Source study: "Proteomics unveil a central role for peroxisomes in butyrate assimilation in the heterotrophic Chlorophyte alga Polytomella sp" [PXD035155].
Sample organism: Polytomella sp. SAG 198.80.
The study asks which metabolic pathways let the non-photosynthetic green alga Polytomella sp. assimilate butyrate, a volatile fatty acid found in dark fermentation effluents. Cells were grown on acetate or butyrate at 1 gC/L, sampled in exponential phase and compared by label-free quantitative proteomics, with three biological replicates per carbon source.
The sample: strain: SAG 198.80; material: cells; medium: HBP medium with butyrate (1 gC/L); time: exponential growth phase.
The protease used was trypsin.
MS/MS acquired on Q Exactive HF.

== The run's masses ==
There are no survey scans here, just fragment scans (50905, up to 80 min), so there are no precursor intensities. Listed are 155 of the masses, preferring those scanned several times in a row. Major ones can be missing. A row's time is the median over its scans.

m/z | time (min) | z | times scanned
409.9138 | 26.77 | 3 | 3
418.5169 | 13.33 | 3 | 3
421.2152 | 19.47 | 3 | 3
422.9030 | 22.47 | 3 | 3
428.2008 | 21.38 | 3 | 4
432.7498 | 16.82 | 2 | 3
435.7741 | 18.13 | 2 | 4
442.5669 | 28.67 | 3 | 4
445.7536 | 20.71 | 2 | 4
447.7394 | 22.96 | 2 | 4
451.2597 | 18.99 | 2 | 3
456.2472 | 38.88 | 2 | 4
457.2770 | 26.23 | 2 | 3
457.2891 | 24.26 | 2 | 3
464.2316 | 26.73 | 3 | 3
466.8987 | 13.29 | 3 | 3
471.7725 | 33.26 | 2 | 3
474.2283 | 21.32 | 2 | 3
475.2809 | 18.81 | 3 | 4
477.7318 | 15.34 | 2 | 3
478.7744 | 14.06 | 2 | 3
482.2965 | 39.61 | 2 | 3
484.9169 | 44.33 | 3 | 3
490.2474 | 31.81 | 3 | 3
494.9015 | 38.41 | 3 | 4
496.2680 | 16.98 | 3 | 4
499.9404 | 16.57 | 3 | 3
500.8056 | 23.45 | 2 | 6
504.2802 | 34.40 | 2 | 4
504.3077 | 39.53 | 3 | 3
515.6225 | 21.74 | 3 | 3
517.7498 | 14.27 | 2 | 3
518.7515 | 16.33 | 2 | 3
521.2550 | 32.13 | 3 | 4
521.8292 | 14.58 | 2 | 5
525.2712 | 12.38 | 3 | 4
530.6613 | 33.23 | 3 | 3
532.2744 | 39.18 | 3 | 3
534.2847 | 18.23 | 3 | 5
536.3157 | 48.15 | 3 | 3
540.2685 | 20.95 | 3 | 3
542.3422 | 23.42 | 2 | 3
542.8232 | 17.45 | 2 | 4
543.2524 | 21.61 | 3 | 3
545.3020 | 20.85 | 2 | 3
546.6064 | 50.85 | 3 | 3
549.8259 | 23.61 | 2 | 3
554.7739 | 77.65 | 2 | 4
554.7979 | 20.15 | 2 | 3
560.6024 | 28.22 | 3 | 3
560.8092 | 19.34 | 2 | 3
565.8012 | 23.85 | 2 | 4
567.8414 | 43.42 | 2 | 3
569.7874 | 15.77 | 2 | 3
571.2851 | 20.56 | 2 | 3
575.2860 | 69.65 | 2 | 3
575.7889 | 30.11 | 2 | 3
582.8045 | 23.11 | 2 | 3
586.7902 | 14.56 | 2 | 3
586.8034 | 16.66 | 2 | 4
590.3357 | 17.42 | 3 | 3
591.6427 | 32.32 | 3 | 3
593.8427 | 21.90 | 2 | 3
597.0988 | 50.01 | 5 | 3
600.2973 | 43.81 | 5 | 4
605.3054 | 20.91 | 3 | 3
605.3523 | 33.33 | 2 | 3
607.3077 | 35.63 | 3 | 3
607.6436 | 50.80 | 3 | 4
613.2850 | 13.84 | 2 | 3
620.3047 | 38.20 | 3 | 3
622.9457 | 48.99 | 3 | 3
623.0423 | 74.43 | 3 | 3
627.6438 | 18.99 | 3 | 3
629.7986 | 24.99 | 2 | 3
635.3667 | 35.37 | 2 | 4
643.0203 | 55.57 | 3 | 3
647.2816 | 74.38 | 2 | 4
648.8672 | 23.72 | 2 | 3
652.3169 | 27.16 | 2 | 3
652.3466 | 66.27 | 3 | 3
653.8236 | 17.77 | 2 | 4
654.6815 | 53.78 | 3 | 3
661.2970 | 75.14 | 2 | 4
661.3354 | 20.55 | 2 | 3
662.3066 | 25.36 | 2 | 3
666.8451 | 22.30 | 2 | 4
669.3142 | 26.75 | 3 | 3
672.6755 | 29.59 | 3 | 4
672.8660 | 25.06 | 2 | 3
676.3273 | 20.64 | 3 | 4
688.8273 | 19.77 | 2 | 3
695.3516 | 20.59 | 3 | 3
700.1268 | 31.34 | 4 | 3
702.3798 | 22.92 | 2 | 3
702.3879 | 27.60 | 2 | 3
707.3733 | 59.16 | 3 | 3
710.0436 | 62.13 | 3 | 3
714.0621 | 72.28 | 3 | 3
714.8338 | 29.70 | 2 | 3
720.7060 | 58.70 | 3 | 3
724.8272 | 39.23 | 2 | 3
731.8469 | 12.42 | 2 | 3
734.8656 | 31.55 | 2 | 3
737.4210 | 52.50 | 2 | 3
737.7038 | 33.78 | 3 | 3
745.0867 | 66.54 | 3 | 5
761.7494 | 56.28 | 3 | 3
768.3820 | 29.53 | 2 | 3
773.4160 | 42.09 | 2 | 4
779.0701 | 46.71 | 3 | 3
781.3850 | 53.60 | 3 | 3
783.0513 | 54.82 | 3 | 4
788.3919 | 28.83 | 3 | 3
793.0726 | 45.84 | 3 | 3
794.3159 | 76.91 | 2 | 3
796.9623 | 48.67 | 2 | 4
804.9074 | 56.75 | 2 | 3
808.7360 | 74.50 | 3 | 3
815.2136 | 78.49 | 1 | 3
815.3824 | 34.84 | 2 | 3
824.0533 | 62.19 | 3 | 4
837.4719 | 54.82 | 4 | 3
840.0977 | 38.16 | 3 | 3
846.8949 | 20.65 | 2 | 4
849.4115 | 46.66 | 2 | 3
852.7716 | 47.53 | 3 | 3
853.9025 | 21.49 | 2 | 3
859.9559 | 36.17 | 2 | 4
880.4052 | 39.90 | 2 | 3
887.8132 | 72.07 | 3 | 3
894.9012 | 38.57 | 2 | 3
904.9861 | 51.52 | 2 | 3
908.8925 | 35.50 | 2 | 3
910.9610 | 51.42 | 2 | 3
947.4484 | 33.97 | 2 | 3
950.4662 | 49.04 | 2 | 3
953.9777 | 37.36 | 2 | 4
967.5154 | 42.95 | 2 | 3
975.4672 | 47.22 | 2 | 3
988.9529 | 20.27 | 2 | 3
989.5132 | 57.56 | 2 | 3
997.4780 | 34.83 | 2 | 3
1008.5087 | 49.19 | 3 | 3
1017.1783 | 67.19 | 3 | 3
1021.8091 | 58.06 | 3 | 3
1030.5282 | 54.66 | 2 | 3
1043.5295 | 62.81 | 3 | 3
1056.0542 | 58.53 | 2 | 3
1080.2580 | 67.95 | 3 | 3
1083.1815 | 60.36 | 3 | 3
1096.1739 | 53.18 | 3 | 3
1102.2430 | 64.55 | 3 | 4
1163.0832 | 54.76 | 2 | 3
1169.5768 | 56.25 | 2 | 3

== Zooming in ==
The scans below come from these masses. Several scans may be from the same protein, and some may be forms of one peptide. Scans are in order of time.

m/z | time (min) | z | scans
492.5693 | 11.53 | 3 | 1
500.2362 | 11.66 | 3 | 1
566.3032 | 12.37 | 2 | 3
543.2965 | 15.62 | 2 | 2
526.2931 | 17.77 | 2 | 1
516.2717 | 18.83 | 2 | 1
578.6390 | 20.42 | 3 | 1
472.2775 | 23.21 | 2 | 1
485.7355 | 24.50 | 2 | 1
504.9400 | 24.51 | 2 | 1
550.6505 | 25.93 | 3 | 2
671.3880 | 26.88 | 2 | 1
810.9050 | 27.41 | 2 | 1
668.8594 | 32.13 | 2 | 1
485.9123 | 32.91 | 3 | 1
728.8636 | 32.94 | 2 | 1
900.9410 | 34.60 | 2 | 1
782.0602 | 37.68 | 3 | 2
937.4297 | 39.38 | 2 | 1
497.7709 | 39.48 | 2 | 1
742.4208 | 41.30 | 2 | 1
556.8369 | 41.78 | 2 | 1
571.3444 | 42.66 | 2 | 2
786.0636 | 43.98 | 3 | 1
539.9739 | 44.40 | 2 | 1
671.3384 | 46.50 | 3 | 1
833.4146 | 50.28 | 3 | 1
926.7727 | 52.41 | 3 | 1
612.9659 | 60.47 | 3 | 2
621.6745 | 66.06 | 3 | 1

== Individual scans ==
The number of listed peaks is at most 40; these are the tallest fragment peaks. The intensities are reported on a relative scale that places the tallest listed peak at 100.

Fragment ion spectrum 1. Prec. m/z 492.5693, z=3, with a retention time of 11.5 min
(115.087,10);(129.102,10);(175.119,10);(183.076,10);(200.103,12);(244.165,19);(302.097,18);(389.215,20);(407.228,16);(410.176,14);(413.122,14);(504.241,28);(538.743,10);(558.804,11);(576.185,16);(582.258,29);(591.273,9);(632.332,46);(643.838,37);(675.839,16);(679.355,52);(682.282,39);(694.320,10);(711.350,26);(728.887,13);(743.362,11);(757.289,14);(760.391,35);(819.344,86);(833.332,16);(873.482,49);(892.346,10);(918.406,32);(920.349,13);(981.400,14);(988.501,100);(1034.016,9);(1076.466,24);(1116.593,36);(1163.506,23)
Peaks accounted for: 244.165 (y2 +PK); 407.228 (y3 +Y); 682.282 (y5 +C[Carbamidomethyl]D); 819.344 (y6 +H); 410.176 (y6^2); 918.406 (y7 +V); 1076.466 (y9 +GT); 538.743 (y9^2); 1163.506 (y10 +S); 582.258 (y10^2); 200.103 (b2 +AQ); 129.102 (y1-H2O); 389.215 (y3-H2O); 504.241 (y4-H2O); 694.320 (y12-NH3^2); 183.076 (b2-NH3); 413.122 (internal HC[Carbamidomethyl]D); 576.185 (internal HC[Carbamidomethyl]DY)
Plausible peptides:
* AQLSGTVHC[Carbamidomethyl]DYPK [99%]
Protein: Fatty acid desaturase domain-containing protein (PPAR00522_LOCUS2161, A0A7S0YAH9, Polytomella parva)

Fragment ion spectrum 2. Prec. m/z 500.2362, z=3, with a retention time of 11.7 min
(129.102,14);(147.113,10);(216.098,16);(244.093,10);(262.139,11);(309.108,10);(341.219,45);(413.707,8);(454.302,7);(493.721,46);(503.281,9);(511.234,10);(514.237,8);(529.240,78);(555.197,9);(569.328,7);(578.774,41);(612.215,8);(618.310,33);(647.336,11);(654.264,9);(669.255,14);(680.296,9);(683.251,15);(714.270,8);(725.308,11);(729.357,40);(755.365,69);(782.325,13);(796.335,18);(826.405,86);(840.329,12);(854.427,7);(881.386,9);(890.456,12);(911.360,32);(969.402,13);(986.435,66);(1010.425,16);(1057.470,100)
Peaks accounted for: 147.113 (y1 +K); 262.139 (y2 +D); 503.281 (y4 +QL); 618.310 (y5 +D); 755.365 (y6 +H); 826.405 (y7 +A); 413.707 (y7^2); 986.435 (y8 +C[Carbamidomethyl]); 493.721 (y8^2); 1057.470 (y9 +A); 529.240 (y9^2); 578.774 (y10^2 +V); 244.093 (b2 +NE); 881.386 (b8); 129.102 (y1-H2O); 969.402 (y8-NH3); 216.098 (a2)
Plausible peptides:
* NEVVAC[Carbamidomethyl]AHDQLDK [99%]
Protein: Uncharacterized protein (PPAR00522_LOCUS17192, A0A7S0VAJ5, Polytomella parva)

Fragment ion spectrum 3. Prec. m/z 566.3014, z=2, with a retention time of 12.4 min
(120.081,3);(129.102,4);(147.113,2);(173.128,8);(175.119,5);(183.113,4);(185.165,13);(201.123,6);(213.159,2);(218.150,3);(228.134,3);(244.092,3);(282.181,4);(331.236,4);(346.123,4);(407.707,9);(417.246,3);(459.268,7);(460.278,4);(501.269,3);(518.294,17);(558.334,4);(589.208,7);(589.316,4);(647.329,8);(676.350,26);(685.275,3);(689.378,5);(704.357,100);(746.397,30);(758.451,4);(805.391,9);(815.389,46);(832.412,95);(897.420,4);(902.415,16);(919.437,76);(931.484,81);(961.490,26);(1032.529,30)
Peaks accounted for: 147.113 (y1 +K); 218.150 (y2 +A); 331.236 (y3 +L); 460.278 (y4 +E); 589.316 (y5 +E); 676.350 (y6 +S); 805.391 (y7 +E); 919.437 (y8 +N); 213.159 (b2 +LV); 129.102 (y1-H2O); 201.123 (y2-NH3); 902.415 (y8-NH3); 897.420 (b8-NH3); 185.165 (a2); 346.123 (internal ESE)
Plausible peptides:
* LVNESEELAK [90%]
Protein: Uncharacterized protein (PPAR00522_LOCUS17192, A0A7S0VAJ5, Polytomella parva)

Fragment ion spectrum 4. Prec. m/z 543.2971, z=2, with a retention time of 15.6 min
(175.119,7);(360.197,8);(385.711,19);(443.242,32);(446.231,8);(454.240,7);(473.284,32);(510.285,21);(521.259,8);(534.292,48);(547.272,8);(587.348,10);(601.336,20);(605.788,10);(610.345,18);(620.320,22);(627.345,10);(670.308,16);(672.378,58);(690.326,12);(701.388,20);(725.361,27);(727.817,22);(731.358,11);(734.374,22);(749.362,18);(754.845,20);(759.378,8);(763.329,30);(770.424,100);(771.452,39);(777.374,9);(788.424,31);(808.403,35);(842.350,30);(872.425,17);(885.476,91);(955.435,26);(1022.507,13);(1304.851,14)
Peaks accounted for: 175.119 (y1 +R); 473.284 (y4 +VAQ); 601.336 (y5 +Q); 672.378 (y6 +A); 771.452 (y7 +V); 534.292 (prec-H2O^2)
Plausible peptides:
* QWVAQVAQR [99%]
Protein: Uncharacterized protein (PPAR00522_LOCUS14222, A0A7S0YJG3, Polytomella parva)

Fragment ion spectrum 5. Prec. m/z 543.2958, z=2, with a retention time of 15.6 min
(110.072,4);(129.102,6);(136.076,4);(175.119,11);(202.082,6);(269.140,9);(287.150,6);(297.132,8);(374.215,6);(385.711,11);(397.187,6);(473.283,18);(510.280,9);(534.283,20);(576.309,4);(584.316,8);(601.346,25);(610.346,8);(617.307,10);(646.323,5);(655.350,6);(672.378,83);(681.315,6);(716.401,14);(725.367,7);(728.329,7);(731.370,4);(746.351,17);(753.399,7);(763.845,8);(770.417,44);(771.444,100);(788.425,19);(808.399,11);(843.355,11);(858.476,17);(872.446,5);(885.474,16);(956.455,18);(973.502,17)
The same precursor as scan 4 and at about the same time. Recurring here: that scan's y1, y4, y5, y6 and y7.
Peaks accounted for: 175.119 (y1 +R); 374.215 (y3 +AQ); 473.283 (y4 +V); 601.346 (y5 +Q); 672.378 (y6 +A); 771.444 (y7 +V); 584.316 (y5-NH3); 655.350 (y6-NH3); 297.132 (b2-H2O); 397.187 (b3-NH3); 287.150 (a2)
Plausible peptides:
* QWVAQVAQR [99%]
Protein: Uncharacterized protein (PPAR00522_LOCUS14222, A0A7S0YJG3, Polytomella parva)

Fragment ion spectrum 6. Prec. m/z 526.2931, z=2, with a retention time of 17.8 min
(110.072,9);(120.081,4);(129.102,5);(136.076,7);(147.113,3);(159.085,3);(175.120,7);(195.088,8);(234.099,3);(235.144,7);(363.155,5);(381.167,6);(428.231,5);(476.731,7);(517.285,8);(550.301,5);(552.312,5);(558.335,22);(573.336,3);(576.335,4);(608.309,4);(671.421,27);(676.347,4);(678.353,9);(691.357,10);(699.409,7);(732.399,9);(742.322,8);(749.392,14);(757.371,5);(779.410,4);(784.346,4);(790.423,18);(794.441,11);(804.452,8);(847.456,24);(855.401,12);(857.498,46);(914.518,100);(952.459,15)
Peaks accounted for: 175.120 (y1 +R); 558.335 (y5); 671.421 (y6 +I); 857.498 (y7 +W); 914.518 (y8 +G); 195.088 (b2 +HG); 381.167 (b3 +W); 363.155 (b3-H2O); 517.285 (prec-H2O^2); 428.231 (internal GWIA); 110.072 (Imm-H)
Plausible peptides:
* HGWIAVVNR [99%]
Protein: Uncharacterized protein (PPAR00522_LOCUS17192, A0A7S0VAJ5, Polytomella parva)

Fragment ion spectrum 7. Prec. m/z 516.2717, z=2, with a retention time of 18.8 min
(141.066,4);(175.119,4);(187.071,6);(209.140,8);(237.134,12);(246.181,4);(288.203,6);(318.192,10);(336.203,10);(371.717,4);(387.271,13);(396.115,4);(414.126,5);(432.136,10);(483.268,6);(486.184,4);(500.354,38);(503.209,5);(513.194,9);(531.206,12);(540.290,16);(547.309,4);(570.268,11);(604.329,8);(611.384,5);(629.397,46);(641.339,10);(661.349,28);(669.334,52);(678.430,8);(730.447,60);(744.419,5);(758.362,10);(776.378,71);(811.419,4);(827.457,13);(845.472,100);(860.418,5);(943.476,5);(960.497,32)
Peaks accounted for: 175.119 (y1 +R); 288.203 (y2 +I); 387.271 (y3 +V); 500.354 (y4 +L); 629.397 (y5 +E); 730.447 (y6 +T); 845.472 (y7 +D); 960.497 (y8 +D); 187.071 (b2 +AD); 611.384 (y5-H2O); 827.457 (y7-H2O); 943.476 (y8-NH3)
Plausible peptides:
* ADDTELVIR [99%]
Protein: adenylate kinase (PPAR00522_LOCUS22526, A0A7S0VMY3, Polytomella parva)

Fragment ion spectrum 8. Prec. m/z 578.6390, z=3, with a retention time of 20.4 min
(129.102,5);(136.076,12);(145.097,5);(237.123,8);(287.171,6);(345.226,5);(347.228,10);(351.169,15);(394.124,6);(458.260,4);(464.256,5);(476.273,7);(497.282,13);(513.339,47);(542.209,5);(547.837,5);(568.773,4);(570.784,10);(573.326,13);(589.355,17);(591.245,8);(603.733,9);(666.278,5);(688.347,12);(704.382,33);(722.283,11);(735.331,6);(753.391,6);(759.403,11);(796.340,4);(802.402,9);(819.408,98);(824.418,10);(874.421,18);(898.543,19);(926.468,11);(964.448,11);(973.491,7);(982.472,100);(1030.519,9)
Peaks accounted for: -
Plausible peptides: no peptide assigned

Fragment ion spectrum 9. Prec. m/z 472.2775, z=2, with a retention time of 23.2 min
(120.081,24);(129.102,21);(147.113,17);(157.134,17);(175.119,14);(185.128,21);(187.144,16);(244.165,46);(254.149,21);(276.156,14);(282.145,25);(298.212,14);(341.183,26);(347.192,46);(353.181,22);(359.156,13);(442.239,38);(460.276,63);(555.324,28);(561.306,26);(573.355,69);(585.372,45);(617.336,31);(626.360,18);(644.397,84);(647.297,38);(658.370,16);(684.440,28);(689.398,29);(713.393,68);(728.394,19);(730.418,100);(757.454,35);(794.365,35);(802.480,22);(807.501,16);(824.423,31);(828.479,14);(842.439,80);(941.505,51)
Peaks accounted for: 147.113 (y1 +K); 276.156 (y2 +E); 347.192 (y3 +A); 460.276 (y4 +I); 573.355 (y5 +L); 644.397 (y6 +A); 129.102 (y1-H2O); 282.145 (b3-H2O); 353.181 (b4-H2O); 298.212 (internal IAL)
Plausible peptides:
* EGIALIAEK [98%]
Protein: Proteasome subunit alpha type (PPAR00522_LOCUS1130, A0A7S0YDQ4, Polytomella parva)
Likely interfering peptide: IGTAEVESALTGHK (3+, m/z 471.58): 442.239 (y4); 555.324 (y5); 626.360 (y6); 713.393 (y7); 842.439 (y8); 941.505 (y9)

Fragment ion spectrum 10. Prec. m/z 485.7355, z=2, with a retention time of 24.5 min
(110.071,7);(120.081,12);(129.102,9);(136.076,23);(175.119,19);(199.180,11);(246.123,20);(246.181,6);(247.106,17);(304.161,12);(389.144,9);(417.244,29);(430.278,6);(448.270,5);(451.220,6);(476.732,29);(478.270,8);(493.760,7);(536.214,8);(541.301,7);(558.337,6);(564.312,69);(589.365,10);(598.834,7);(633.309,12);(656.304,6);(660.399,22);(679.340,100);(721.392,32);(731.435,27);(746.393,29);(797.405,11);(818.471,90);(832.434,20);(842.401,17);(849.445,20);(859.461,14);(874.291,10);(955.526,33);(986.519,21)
Peaks accounted for: 175.119 (y1 +R); 304.161 (y2 +E); 417.244 (y3 +L); 564.312 (y4 +F); 679.340 (y5 +D); 842.401 (y6 +Y); 389.144 (b3-H2O); 536.214 (b4-H2O); 476.732 (prec-H2O^2); 120.081 (Imm-F); 136.076 (Imm-Y)
Plausible peptides:
* QYDFLER [99%]
Protein: Uncharacterized protein (PPAR00522_LOCUS6499, A0A7S0URW2, Polytomella parva)

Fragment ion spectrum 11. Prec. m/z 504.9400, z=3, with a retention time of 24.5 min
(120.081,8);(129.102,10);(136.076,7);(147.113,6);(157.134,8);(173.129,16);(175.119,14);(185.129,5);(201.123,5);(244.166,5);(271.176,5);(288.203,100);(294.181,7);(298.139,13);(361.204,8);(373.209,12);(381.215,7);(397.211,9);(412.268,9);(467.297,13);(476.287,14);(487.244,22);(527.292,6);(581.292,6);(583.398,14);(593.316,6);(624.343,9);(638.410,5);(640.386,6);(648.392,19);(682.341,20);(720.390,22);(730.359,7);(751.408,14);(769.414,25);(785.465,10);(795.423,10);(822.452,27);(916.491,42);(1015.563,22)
Peaks accounted for: 147.113 (y1 +K); 412.268 (y3 +HK); 527.292 (y4 +D); 640.386 (y5 +L); 769.414 (y6 +E); 916.491 (y7 +F); 1015.563 (y8 +V); 201.123 (b2 +SL); 129.102 (y1-H2O); 751.408 (y6-H2O); 173.129 (a2); 298.139 (internal PAE); 397.211 (internal PAEV); 120.081 (Imm-F)
Plausible peptides:
* SLPAEVFELDHKK [99%]
Protein: Fatty acid desaturase domain-containing protein (PPAR00522_LOCUS2161, A0A7S0YAH9, Polytomella parva)

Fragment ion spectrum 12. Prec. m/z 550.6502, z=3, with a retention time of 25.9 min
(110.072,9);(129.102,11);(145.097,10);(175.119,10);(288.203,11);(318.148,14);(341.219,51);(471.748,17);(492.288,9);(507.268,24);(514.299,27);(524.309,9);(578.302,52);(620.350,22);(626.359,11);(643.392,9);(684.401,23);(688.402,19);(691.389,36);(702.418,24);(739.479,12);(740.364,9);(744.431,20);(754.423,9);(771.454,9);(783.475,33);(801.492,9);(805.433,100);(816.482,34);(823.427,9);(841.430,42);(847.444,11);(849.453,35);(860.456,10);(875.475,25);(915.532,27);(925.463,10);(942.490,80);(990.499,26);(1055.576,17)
Peaks accounted for: 341.219 (y3 +PPK); 688.402 (y6 +VFT); 801.492 (y7 +L); 492.288 (b5); 620.350 (b6 +Q); 849.453 (b8 +TQ); 129.102 (y1-H2O); 783.475 (y7-H2O); 110.072 (Imm-H)
Plausible peptides:
* LLHGAQTQLVFTPPK [90%]
Protein: Uncharacterized protein (PPAR00522_LOCUS6499, A0A7S0URW2, Polytomella parva)

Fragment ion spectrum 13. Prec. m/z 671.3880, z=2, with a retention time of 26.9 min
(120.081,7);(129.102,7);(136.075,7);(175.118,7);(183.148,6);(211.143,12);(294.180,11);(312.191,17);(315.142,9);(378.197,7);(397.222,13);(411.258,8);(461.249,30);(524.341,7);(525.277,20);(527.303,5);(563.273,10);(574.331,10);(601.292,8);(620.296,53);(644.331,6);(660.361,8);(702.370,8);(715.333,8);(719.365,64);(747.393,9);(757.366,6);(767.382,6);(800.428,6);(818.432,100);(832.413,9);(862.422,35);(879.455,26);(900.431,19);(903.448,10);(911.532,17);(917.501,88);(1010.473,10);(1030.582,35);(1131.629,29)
Peaks accounted for: 378.197 (y4); 563.273 (y6 +GQ); 620.296 (y7 +G); 719.365 (y8 +V); 818.432 (y9 +V); 917.501 (y10 +V); 1030.582 (y11 +I); 1131.629 (y12 +T); 211.143 (b2 +LP); 312.191 (b3 +T); 524.341 (b5 +IV); 129.102 (y1-H2O); 800.428 (y9-H2O); 294.180 (b3-H2O); 183.148 (a2); 411.258 (internal PTIV)
Plausible peptides:
* LPTIVVVGGQSSGK [99%]
Protein: Uncharacterized protein (PPAR00522_LOCUS17192, A0A7S0VAJ5, Polytomella parva)

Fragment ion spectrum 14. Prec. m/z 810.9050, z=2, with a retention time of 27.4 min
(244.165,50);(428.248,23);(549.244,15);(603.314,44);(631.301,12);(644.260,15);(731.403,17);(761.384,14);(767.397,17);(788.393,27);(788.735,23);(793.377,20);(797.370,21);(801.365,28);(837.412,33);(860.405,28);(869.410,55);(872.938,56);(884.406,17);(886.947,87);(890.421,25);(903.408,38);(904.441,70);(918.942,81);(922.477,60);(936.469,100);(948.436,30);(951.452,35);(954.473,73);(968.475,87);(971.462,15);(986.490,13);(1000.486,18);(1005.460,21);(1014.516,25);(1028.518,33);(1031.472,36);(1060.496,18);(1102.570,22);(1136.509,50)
Peaks accounted for: 603.314 (y5); 731.403 (y6 +K); 1102.570 (y9 +EEI); 890.421 (b7); 1000.486 (b8-H2O)
Plausible peptides:
* IFEEEEIKPIMDK [90%]
Protein: Proteasome subunit alpha type (PPAR00522_LOCUS1130, A0A7S0YDQ4, Polytomella parva)

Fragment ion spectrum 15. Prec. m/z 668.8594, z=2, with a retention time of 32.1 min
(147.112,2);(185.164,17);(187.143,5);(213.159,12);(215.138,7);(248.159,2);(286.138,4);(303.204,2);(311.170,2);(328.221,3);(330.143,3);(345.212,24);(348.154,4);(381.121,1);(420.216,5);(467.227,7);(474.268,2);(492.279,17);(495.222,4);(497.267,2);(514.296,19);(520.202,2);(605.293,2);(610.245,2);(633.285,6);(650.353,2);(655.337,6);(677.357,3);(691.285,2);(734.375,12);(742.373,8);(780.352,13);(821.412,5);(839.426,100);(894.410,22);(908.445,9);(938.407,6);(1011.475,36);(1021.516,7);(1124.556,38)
Peaks accounted for: -
Plausible peptides: none found

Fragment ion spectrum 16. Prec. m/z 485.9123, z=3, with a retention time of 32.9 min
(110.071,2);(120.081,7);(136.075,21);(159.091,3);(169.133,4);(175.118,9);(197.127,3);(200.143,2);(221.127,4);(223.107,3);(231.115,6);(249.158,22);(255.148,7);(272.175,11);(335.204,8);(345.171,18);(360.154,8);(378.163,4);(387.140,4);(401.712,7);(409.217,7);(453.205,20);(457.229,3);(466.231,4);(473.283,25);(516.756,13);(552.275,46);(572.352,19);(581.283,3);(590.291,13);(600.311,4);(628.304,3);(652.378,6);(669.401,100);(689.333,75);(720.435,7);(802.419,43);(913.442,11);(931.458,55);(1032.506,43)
Peaks accounted for: 175.118 (y1 +R); 453.205 (y3 +YD); 552.275 (y4 +V); 689.333 (y5 +H); 345.171 (y5^2); 802.419 (y6 +L); 401.712 (y6^2); 931.458 (y7 +E); 466.231 (y7^2); 1032.506 (y8 +T); 516.756 (y8^2); 590.291 (y9^2 +F); 913.442 (y7-H2O); 457.229 (y7-H2O^2); 581.283 (y9-H2O^2); 249.158 (a2); 360.154 (internal FTE-H2O); 378.163 (internal FTE); 110.071 (Imm-H); 120.081 (Imm-F); 136.075 (Imm-Y)
Plausible peptides:
* YIFTELHVYDR [99%]
Protein: Fatty acid desaturase domain-containing protein (PPAR00522_LOCUS2161, A0A7S0YAH9, Polytomella parva)

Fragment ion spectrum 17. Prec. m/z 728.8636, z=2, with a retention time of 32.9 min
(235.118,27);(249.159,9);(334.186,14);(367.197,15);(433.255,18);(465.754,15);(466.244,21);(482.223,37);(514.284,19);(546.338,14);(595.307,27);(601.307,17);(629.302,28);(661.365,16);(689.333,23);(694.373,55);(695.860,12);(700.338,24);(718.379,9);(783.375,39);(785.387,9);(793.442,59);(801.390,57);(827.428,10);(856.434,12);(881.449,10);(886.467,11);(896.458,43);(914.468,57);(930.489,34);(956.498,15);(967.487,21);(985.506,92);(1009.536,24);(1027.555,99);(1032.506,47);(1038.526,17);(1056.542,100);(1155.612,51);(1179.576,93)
Peaks accounted for: 689.333 (y5); 466.244 (y7^2 +EL); 1032.506 (y8 +T); 1179.576 (y9 +F); 785.387 (y6-NH3); 985.506 (b8-H2O); 249.159 (a2)
Plausible peptides:
* YIFTELHVYDR isolated at M+1 [50%]
* none of these [50%]
Protein: Fatty acid desaturase domain-containing protein (PPAR00522_LOCUS2161, A0A7S0YAH9, Polytomella parva), if the peptide is right

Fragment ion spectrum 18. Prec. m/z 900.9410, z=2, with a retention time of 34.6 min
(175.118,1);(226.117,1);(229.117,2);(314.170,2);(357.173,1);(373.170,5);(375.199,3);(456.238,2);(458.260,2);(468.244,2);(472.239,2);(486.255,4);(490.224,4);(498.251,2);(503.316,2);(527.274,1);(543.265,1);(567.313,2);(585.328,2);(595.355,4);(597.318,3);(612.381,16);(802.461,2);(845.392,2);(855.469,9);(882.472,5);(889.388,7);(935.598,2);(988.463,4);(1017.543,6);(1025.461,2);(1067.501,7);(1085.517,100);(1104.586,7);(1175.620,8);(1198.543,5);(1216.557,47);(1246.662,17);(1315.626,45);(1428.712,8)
Peaks accounted for: 175.118 (y1 +R); 375.199 (y3 +EA); 490.224 (y4 +D); 988.463 (y9); 1085.517 (y10 +P); 543.265 (y10^2); 1216.557 (y11 +M); 1315.626 (y12 +V); 1428.712 (y13 +I); 373.170 (b4); 486.255 (b5 +I); 585.328 (b6 +V); 1067.501 (y10-H2O); 1198.543 (y11-H2O); 226.117 (b3-H2O); 468.244 (b5-H2O); 567.313 (b6-H2O); 458.260 (a5); 314.170 (internal AEI)
Plausible peptides:
* ATAEIVMPVGNLDDEAR [99%]
Protein: Fatty acid desaturase domain-containing protein (PPAR00522_LOCUS2161, A0A7S0YAH9, Polytomella parva)
Likely interfering peptide: VEVAGVAASGASAEVTAALK (2+, m/z 900.98): 229.117 (b2); 503.316 (y5); 802.461 (y8); 1104.586 (y12); 1175.620 (y13); 1246.662 (y14)

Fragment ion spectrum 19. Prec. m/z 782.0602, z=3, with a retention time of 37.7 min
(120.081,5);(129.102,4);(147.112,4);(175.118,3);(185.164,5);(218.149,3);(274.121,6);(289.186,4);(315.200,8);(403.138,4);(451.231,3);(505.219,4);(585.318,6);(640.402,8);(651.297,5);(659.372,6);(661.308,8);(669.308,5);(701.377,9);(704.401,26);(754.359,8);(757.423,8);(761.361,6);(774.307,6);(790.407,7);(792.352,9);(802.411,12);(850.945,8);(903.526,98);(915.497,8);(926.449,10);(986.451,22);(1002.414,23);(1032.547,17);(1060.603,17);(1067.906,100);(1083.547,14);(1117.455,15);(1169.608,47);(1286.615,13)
Peaks accounted for: 147.112 (y1 +K); 218.149 (y2 +A); 289.186 (y3 +A); 903.526 (y9); 585.318 (y11^2 +HE); 850.945 (y16^2); 274.121 (b2 +IC[Carbamidomethyl]); 129.102 (y1-H2O); 403.138 (internal C[Carbamidomethyl]NQ); 451.231 (internal EAIH); 120.081 (Imm-F)
Plausible peptides:
* IC[Carbamidomethyl]NQQFAEAIHEPGLTFVAAK [90%]
Protein: Peptidase A1 domain-containing protein (PPAR00522_LOCUS14634, A0A7S0V4E9, Polytomella parva)

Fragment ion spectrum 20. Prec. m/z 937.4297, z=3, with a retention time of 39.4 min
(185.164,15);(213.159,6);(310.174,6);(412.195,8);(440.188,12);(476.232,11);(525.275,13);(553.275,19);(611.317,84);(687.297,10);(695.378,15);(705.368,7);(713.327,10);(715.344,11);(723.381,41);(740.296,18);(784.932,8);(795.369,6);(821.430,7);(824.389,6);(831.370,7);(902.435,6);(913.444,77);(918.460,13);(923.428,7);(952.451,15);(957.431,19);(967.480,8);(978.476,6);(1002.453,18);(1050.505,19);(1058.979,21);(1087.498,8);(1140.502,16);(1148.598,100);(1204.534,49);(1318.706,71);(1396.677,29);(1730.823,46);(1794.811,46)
Peaks accounted for: 310.174 (y2 +YK); 611.317 (y5 +PGF); 967.480 (y8 +ENL); 213.159 (b2 +LV); 952.451 (b8); 1794.811 (y15-CH4SO); 1140.502 (b19-NH3^2); 185.164 (a2)
Plausible peptides:
* LVEDTAWHPIM[Oxidation]EEEM[Oxidation]ENLPGFYK [60%]
* none of these [40%]
Protein: Fatty acid desaturase domain-containing protein (PPAR00522_LOCUS2161, A0A7S0YAH9, Polytomella parva), if the peptide is right

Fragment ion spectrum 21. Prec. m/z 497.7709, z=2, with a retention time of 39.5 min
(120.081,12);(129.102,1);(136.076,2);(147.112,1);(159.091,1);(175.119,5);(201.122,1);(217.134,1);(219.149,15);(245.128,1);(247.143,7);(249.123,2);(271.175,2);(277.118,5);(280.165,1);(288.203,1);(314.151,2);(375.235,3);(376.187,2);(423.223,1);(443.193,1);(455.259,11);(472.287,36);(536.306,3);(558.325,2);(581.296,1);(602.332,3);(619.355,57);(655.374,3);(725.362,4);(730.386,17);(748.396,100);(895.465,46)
Peaks accounted for: 175.119 (y1 +R); 288.203 (y2 +L); 375.235 (y3 +S); 472.287 (y4 +P); 619.355 (y5 +F); 748.396 (y6 +E); 895.465 (y7 +F); 247.143 (b2 +VF); 376.187 (b3 +E); 271.175 (y2-NH3); 455.259 (y4-NH3); 602.332 (y5-NH3); 730.386 (y6-H2O); 219.149 (a2); 201.122 (internal SL); 217.134 (internal FP-CO); 245.128 (internal FP); 249.123 (internal FE-CO); 277.118 (internal FE); 120.081 (Imm-F)
Plausible peptides:
* VFEFPSLR [99%]
Protein: Uncharacterized protein (PPAR00522_LOCUS6499, A0A7S0URW2, Polytomella parva)

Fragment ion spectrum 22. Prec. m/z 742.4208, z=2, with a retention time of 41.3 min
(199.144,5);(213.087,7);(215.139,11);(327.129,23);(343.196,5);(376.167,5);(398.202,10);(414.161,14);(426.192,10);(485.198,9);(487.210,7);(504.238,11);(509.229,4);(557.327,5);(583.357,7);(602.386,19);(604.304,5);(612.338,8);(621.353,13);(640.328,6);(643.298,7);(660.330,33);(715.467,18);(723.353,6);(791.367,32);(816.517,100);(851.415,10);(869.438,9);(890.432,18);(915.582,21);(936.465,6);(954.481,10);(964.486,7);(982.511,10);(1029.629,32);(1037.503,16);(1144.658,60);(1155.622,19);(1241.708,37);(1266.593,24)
Peaks accounted for: 602.386 (y5); 715.467 (y6 +L); 816.517 (y7 +T); 915.582 (y8 +V); 1029.629 (y9 +N); 1144.658 (y10 +D); 1241.708 (y11 +P); 621.353 (y11^2); 215.139 (a2); 213.087 (internal PD); 327.129 (internal PDN); 343.196 (internal LTQ); 640.328 (internal PDNVTL)
Plausible peptides:
* ELPDNVTLTQIIK [99%]
Protein: Fatty acid desaturase domain-containing protein (PPAR00522_LOCUS2161, A0A7S0YAH9, Polytomella parva)

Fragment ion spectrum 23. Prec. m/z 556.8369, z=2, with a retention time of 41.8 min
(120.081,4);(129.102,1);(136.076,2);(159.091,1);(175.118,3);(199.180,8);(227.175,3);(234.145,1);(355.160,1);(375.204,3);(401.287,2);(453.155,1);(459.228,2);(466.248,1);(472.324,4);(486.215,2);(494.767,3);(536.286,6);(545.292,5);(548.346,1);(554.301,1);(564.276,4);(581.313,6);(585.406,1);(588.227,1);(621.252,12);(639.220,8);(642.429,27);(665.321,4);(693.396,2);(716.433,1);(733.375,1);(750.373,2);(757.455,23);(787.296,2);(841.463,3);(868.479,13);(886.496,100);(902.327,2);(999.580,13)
Peaks accounted for: 175.118 (y1 +R); 401.287 (y3 +LL); 472.324 (y4 +A); 585.406 (y5 +L); 642.429 (y6 +G); 757.455 (y7 +D); 886.496 (y8 +E); 999.580 (y9 +I); 227.175 (b2 +LI); 868.479 (y8-H2O); 199.180 (a2)
Plausible peptides:
* LIEDGLALLR [99%]
Protein: Uncharacterized protein (PPAR00522_LOCUS17192, A0A7S0VAJ5, Polytomella parva)

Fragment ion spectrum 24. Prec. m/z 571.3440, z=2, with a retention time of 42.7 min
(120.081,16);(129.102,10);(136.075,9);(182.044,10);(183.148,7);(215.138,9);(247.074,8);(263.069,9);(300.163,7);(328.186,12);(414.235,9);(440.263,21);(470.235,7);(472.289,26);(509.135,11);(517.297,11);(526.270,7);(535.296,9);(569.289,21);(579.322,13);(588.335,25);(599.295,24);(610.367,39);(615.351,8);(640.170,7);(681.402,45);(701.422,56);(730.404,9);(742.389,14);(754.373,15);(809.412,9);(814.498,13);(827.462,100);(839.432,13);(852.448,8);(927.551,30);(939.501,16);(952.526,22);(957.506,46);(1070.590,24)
Peaks accounted for: 517.297 (y4); 588.335 (y5 +A); 701.422 (y6 +I); 814.498 (y7 +L); 328.186 (b3 +VDL); 129.102 (y1-H2O)
Plausible peptides:
* VDLLIALQEK [90%]
Protein: Uncharacterized protein (PPAR00522_LOCUS17192, A0A7S0VAJ5, Polytomella parva)

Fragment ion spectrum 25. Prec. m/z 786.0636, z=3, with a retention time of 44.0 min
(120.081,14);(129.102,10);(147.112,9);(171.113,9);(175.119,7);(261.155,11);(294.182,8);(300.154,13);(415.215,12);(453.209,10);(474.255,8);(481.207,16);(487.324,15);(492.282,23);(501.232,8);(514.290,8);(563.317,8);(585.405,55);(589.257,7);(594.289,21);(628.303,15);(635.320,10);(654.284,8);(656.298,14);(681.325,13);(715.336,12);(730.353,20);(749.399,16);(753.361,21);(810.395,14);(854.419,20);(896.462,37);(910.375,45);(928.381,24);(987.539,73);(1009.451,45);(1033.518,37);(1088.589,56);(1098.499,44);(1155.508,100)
Peaks accounted for: 147.112 (y1 +K); 261.155 (y2 +N); 487.324 (y4 +LI); 987.539 (y9); 1088.589 (y10 +T); 481.207 (b4); 594.289 (b5 +I); 681.325 (b6 +S); 928.381 (b8 +C[Carbamidomethyl]S); 1098.499 (b10 +VA); 1155.508 (b11 +G); 129.102 (y1-H2O); 910.375 (b8-H2O); 1009.451 (b9-H2O); 453.209 (a4); 171.113 (internal VA)
Plausible peptides:
* LDDHISC[Carbamidomethyl]SVAGLTSDANILINK [99%]
Protein: Proteasome subunit alpha type (PPAR00522_LOCUS1130, A0A7S0YDQ4, Polytomella parva)

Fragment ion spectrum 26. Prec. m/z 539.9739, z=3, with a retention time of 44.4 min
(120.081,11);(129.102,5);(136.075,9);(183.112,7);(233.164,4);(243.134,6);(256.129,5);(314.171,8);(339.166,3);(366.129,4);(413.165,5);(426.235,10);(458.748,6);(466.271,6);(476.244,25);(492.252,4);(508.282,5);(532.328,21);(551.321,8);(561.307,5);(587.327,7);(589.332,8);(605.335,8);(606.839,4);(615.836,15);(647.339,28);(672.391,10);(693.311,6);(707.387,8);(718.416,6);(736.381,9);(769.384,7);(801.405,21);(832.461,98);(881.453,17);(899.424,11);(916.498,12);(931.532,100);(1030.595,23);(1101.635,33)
Peaks accounted for: 532.328 (y4); 647.339 (y5 +D); 832.461 (y7 +GK); 931.532 (y8 +V); 466.271 (y8^2); 1030.595 (y9 +V); 1101.635 (y10 +A); 551.321 (y10^2); 615.836 (y11^2 +E); 672.391 (y12^2 +L); 606.839 (y11-H2O^2); 256.129 (b3-H2O); 243.134 (internal LE); 314.171 (internal LEA); 120.081 (Imm-F)
Plausible peptides:
* SSVLEAVVGKDFLPR isolated at M+1 [99%]
Protein: Uncharacterized protein (PPAR00522_LOCUS17192, A0A7S0VAJ5, Polytomella parva)

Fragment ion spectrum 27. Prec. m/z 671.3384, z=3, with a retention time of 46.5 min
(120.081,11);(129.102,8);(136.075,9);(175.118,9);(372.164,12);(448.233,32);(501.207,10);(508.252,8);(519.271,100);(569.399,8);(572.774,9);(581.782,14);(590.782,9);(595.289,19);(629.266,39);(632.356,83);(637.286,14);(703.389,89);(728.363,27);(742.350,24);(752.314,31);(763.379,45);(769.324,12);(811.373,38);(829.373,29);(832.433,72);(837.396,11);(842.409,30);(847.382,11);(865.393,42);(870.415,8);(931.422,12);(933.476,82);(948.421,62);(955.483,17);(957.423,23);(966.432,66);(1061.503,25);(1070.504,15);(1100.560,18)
Peaks accounted for: 175.118 (y1 +R); 448.233 (y4 +MAA); 519.271 (y5 +A); 632.356 (y6 +I); 703.389 (y7 +A); 832.433 (y8 +E); 933.476 (y9 +T); 637.286 (b5); 752.314 (b6 +D); 865.393 (b7 +L); 966.432 (b8 +T); 590.782 (b10^2 +LT); 847.382 (b7-H2O); 948.421 (b8-H2O); 1061.503 (b9-H2O); 581.782 (b10-H2O^2); 837.396 (a7); 136.075 (Imm-Y)
Plausible peptides:
* TDYKEDLTLTEAIAMAAR [99%]
Protein: Proteasome subunit alpha type (PPAR00522_LOCUS1130, A0A7S0YDQ4, Polytomella parva)

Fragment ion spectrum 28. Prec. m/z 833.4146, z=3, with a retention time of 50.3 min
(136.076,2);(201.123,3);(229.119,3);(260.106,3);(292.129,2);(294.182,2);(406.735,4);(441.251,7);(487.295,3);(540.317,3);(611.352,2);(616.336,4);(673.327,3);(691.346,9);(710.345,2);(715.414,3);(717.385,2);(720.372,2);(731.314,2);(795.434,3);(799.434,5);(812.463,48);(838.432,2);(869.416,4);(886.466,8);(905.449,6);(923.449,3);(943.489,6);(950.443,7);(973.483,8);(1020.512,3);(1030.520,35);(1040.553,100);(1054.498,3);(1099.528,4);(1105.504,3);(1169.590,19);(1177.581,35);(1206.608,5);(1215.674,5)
Peaks accounted for: 487.295 (y4); 616.336 (y5 +E); 715.414 (y6 +V); 812.463 (y7 +P); 406.735 (y7^2); 943.489 (y8 +M); 1040.553 (y9 +P); 1169.590 (y10 +E); 201.123 (b2 +LS); 691.346 (b6); 795.434 (y7-NH3); 673.327 (b6-H2O); 1020.512 (b9-H2O); 229.119 (internal VE); 292.129 (internal QY); 136.076 (Imm-Y)
Plausible peptides:
* LSAQQYLFSYQEPMPVEQLAR [90%]
Protein: Proteasome subunit alpha type (PPAR00522_LOCUS1130, A0A7S0YDQ4, Polytomella parva)

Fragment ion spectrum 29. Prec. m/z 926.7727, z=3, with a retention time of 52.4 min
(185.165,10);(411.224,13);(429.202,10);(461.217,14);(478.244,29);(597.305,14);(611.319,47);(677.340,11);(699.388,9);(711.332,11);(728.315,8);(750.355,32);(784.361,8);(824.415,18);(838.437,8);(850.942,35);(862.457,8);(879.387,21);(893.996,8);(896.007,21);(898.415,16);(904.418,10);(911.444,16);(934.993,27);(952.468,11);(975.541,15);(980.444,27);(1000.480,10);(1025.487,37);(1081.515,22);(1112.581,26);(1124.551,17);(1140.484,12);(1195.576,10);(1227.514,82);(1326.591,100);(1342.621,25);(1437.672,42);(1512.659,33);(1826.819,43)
Peaks accounted for: 611.319 (y5); 838.437 (y7 +NL); 1826.819 (y15); 952.468 (b8); 1081.515 (y9-NH3); 185.165 (a2)
Plausible peptides:
* LVEDTAWHPIMEEEMENLPGFYK [60%]
* none of these [40%]
Protein: Fatty acid desaturase domain-containing protein (PPAR00522_LOCUS2161, A0A7S0YAH9, Polytomella parva), if the peptide is right

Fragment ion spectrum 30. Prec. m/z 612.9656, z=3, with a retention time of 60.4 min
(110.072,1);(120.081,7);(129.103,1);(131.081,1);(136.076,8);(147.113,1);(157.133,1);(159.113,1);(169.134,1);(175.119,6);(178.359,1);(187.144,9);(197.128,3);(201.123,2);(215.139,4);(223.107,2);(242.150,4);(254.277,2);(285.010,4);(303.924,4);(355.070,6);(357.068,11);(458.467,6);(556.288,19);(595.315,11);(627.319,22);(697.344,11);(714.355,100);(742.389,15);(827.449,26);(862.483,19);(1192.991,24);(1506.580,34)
Peaks accounted for: 175.119 (y1 +R); 556.288 (y4 +SFF); 627.319 (y5 +A); 714.355 (y6 +S); 827.449 (y7 +L); 215.139 (b2 +TL); 197.128 (b2-H2O); 187.144 (a2); 201.123 (internal LS); 120.081 (Imm-F); 136.076 (Imm-Y)
Plausible peptides:
* TLVDMEASYLSASFFR [90%]
Protein: Uncharacterized protein (PPAR00522_LOCUS17192, A0A7S0VAJ5, Polytomella parva)

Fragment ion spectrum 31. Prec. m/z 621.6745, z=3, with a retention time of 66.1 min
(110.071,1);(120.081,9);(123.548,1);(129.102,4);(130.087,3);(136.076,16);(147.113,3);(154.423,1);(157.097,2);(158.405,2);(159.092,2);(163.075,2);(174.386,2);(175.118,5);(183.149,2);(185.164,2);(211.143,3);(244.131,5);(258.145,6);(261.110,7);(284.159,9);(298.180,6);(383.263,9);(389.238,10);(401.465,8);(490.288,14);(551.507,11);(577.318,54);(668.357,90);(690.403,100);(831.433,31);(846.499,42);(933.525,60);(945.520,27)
Peaks accounted for: 147.113 (y1 +K); 389.238 (y3 +LE); 490.288 (y4 +T); 577.318 (y5 +S); 690.403 (y6 +I); 846.499 (y8 +GV); 933.525 (y9 +S); 211.143 (b2 +LP); 298.180 (b3 +S); 668.357 (b6 +IQE); 831.433 (b7 +Y); 129.102 (y1-H2O); 130.087 (y1-NH3); 258.145 (y2-H2O); 183.149 (a2); 157.097 (internal GV); 244.131 (internal VSG); 136.076 (Imm-Y)
Plausible peptides:
* LPSIQEYVSGVISTLEK [99%]
Protein: Uncharacterized protein (PPAR00522_LOCUS17192, A0A7S0VAJ5, Polytomella parva)

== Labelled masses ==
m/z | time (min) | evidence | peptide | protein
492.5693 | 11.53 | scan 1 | AQLSGTVHC[Carbamidomethyl]DYPK | Fatty acid desaturase domain-containing protein (A0A7S0YAH9)
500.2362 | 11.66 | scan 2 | NEVVAC[Carbamidomethyl]AHDQLDK | Uncharacterized protein (A0A7S0VAJ5)
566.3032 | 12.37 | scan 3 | LVNESEELAK | Uncharacterized protein (A0A7S0VAJ5)
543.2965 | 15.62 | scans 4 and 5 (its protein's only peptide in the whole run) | QWVAQVAQR | Uncharacterized protein (A0A7S0YJG3) (rests on one peptide)
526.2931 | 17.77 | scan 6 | HGWIAVVNR | Uncharacterized protein (A0A7S0VAJ5)
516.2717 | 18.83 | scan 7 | ADDTELVIR | adenylate kinase (A0A7S0VMY3)
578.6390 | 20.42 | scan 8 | unknown | -
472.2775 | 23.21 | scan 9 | EGIALIAEK | Proteasome subunit alpha type (A0A7S0YDQ4)
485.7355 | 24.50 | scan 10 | QYDFLER | Uncharacterized protein (A0A7S0URW2)
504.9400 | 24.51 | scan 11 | SLPAEVFELDHKK | Fatty acid desaturase domain-containing protein (A0A7S0YAH9)
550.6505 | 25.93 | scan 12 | LLHGAQTQLVFTPPK | Uncharacterized protein (A0A7S0URW2)
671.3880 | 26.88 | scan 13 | LPTIVVVGGQSSGK | Uncharacterized protein (A0A7S0VAJ5)
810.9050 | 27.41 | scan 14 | IFEEEEIKPIMDK | Proteasome subunit alpha type (A0A7S0YDQ4)
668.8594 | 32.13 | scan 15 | unknown | -
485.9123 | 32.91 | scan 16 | YIFTELHVYDR | Fatty acid desaturase domain-containing protein (A0A7S0YAH9)
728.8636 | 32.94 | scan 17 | YIFTELHVYDR isolated at M+1 (uncertain) | Fatty acid desaturase domain-containing protein (A0A7S0YAH9), if the peptide is right
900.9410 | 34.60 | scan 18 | ATAEIVMPVGNLDDEAR | Fatty acid desaturase domain-containing protein (A0A7S0YAH9)
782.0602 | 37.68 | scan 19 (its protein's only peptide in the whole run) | IC[Carbamidomethyl]NQQFAEAIHEPGLTFVAAK | Peptidase A1 domain-containing protein (A0A7S0V4E9) (rests on one peptide)
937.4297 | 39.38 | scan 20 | LVEDTAWHPIM[Oxidation]EEEM[Oxidation]ENLPGFYK (uncertain) | Fatty acid desaturase domain-containing protein (A0A7S0YAH9), if the peptide is right
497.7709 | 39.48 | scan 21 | VFEFPSLR | Uncharacterized protein (A0A7S0URW2)
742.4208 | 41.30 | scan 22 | ELPDNVTLTQIIK | Fatty acid desaturase domain-containing protein (A0A7S0YAH9)
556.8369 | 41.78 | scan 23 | LIEDGLALLR | Uncharacterized protein (A0A7S0VAJ5)
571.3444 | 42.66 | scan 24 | VDLLIALQEK | Uncharacterized protein (A0A7S0VAJ5)
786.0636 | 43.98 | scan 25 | LDDHISC[Carbamidomethyl]SVAGLTSDANILINK | Proteasome subunit alpha type (A0A7S0YDQ4)
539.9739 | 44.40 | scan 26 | SSVLEAVVGKDFLPR isolated at M+1 | Uncharacterized protein (A0A7S0VAJ5)
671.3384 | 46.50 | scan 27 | TDYKEDLTLTEAIAMAAR | Proteasome subunit alpha type (A0A7S0YDQ4)
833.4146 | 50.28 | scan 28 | LSAQQYLFSYQEPMPVEQLAR | Proteasome subunit alpha type (A0A7S0YDQ4)
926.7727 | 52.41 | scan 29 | LVEDTAWHPIMEEEMENLPGFYK (uncertain) | Fatty acid desaturase domain-containing protein (A0A7S0YAH9), if the peptide is right
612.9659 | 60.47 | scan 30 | TLVDMEASYLSASFFR | Uncharacterized protein (A0A7S0VAJ5)
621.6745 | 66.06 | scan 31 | LPSIQEYVSGVISTLEK | Uncharacterized protein (A0A7S0VAJ5)

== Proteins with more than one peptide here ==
- Scans 1, 11, 16, 18 and 22: 5 peptides of Fatty acid desaturase domain-containing protein (PPAR00522_LOCUS2161, A0A7S0YAH9, Polytomella parva). These scans cover residues 46-62, 77-102, 318-330 and 383-393 of its 420 residues. Scans 17, 20 and 29 may belong here too.
- Scans 2, 3, 6, 13, 23, 24, 26, 30 and 31: 9 peptides of Uncharacterized protein (PPAR00522_LOCUS17192, A0A7S0VAJ5, Polytomella parva). These scans cover residues 33-61, 236-244, 299-315, 410-419, 457-469, 480-495, 573-582 and 594-603 of its 631 residues.
- Scans 9, 14, 25, 27 and 28: 5 peptides of Proteasome subunit alpha type (PPAR00522_LOCUS1130, A0A7S0YDQ4, Polytomella parva). These scans cover residues 41-49, 71-92, 95-115, 180-197 and 229-241 of its 258 residues.
- Scans 10, 12 and 21: 3 peptides of Uncharacterized protein (PPAR00522_LOCUS6499, A0A7S0URW2, Polytomella parva). These scans cover residues 71-78, 119-125 and 151-165 of its 276 residues.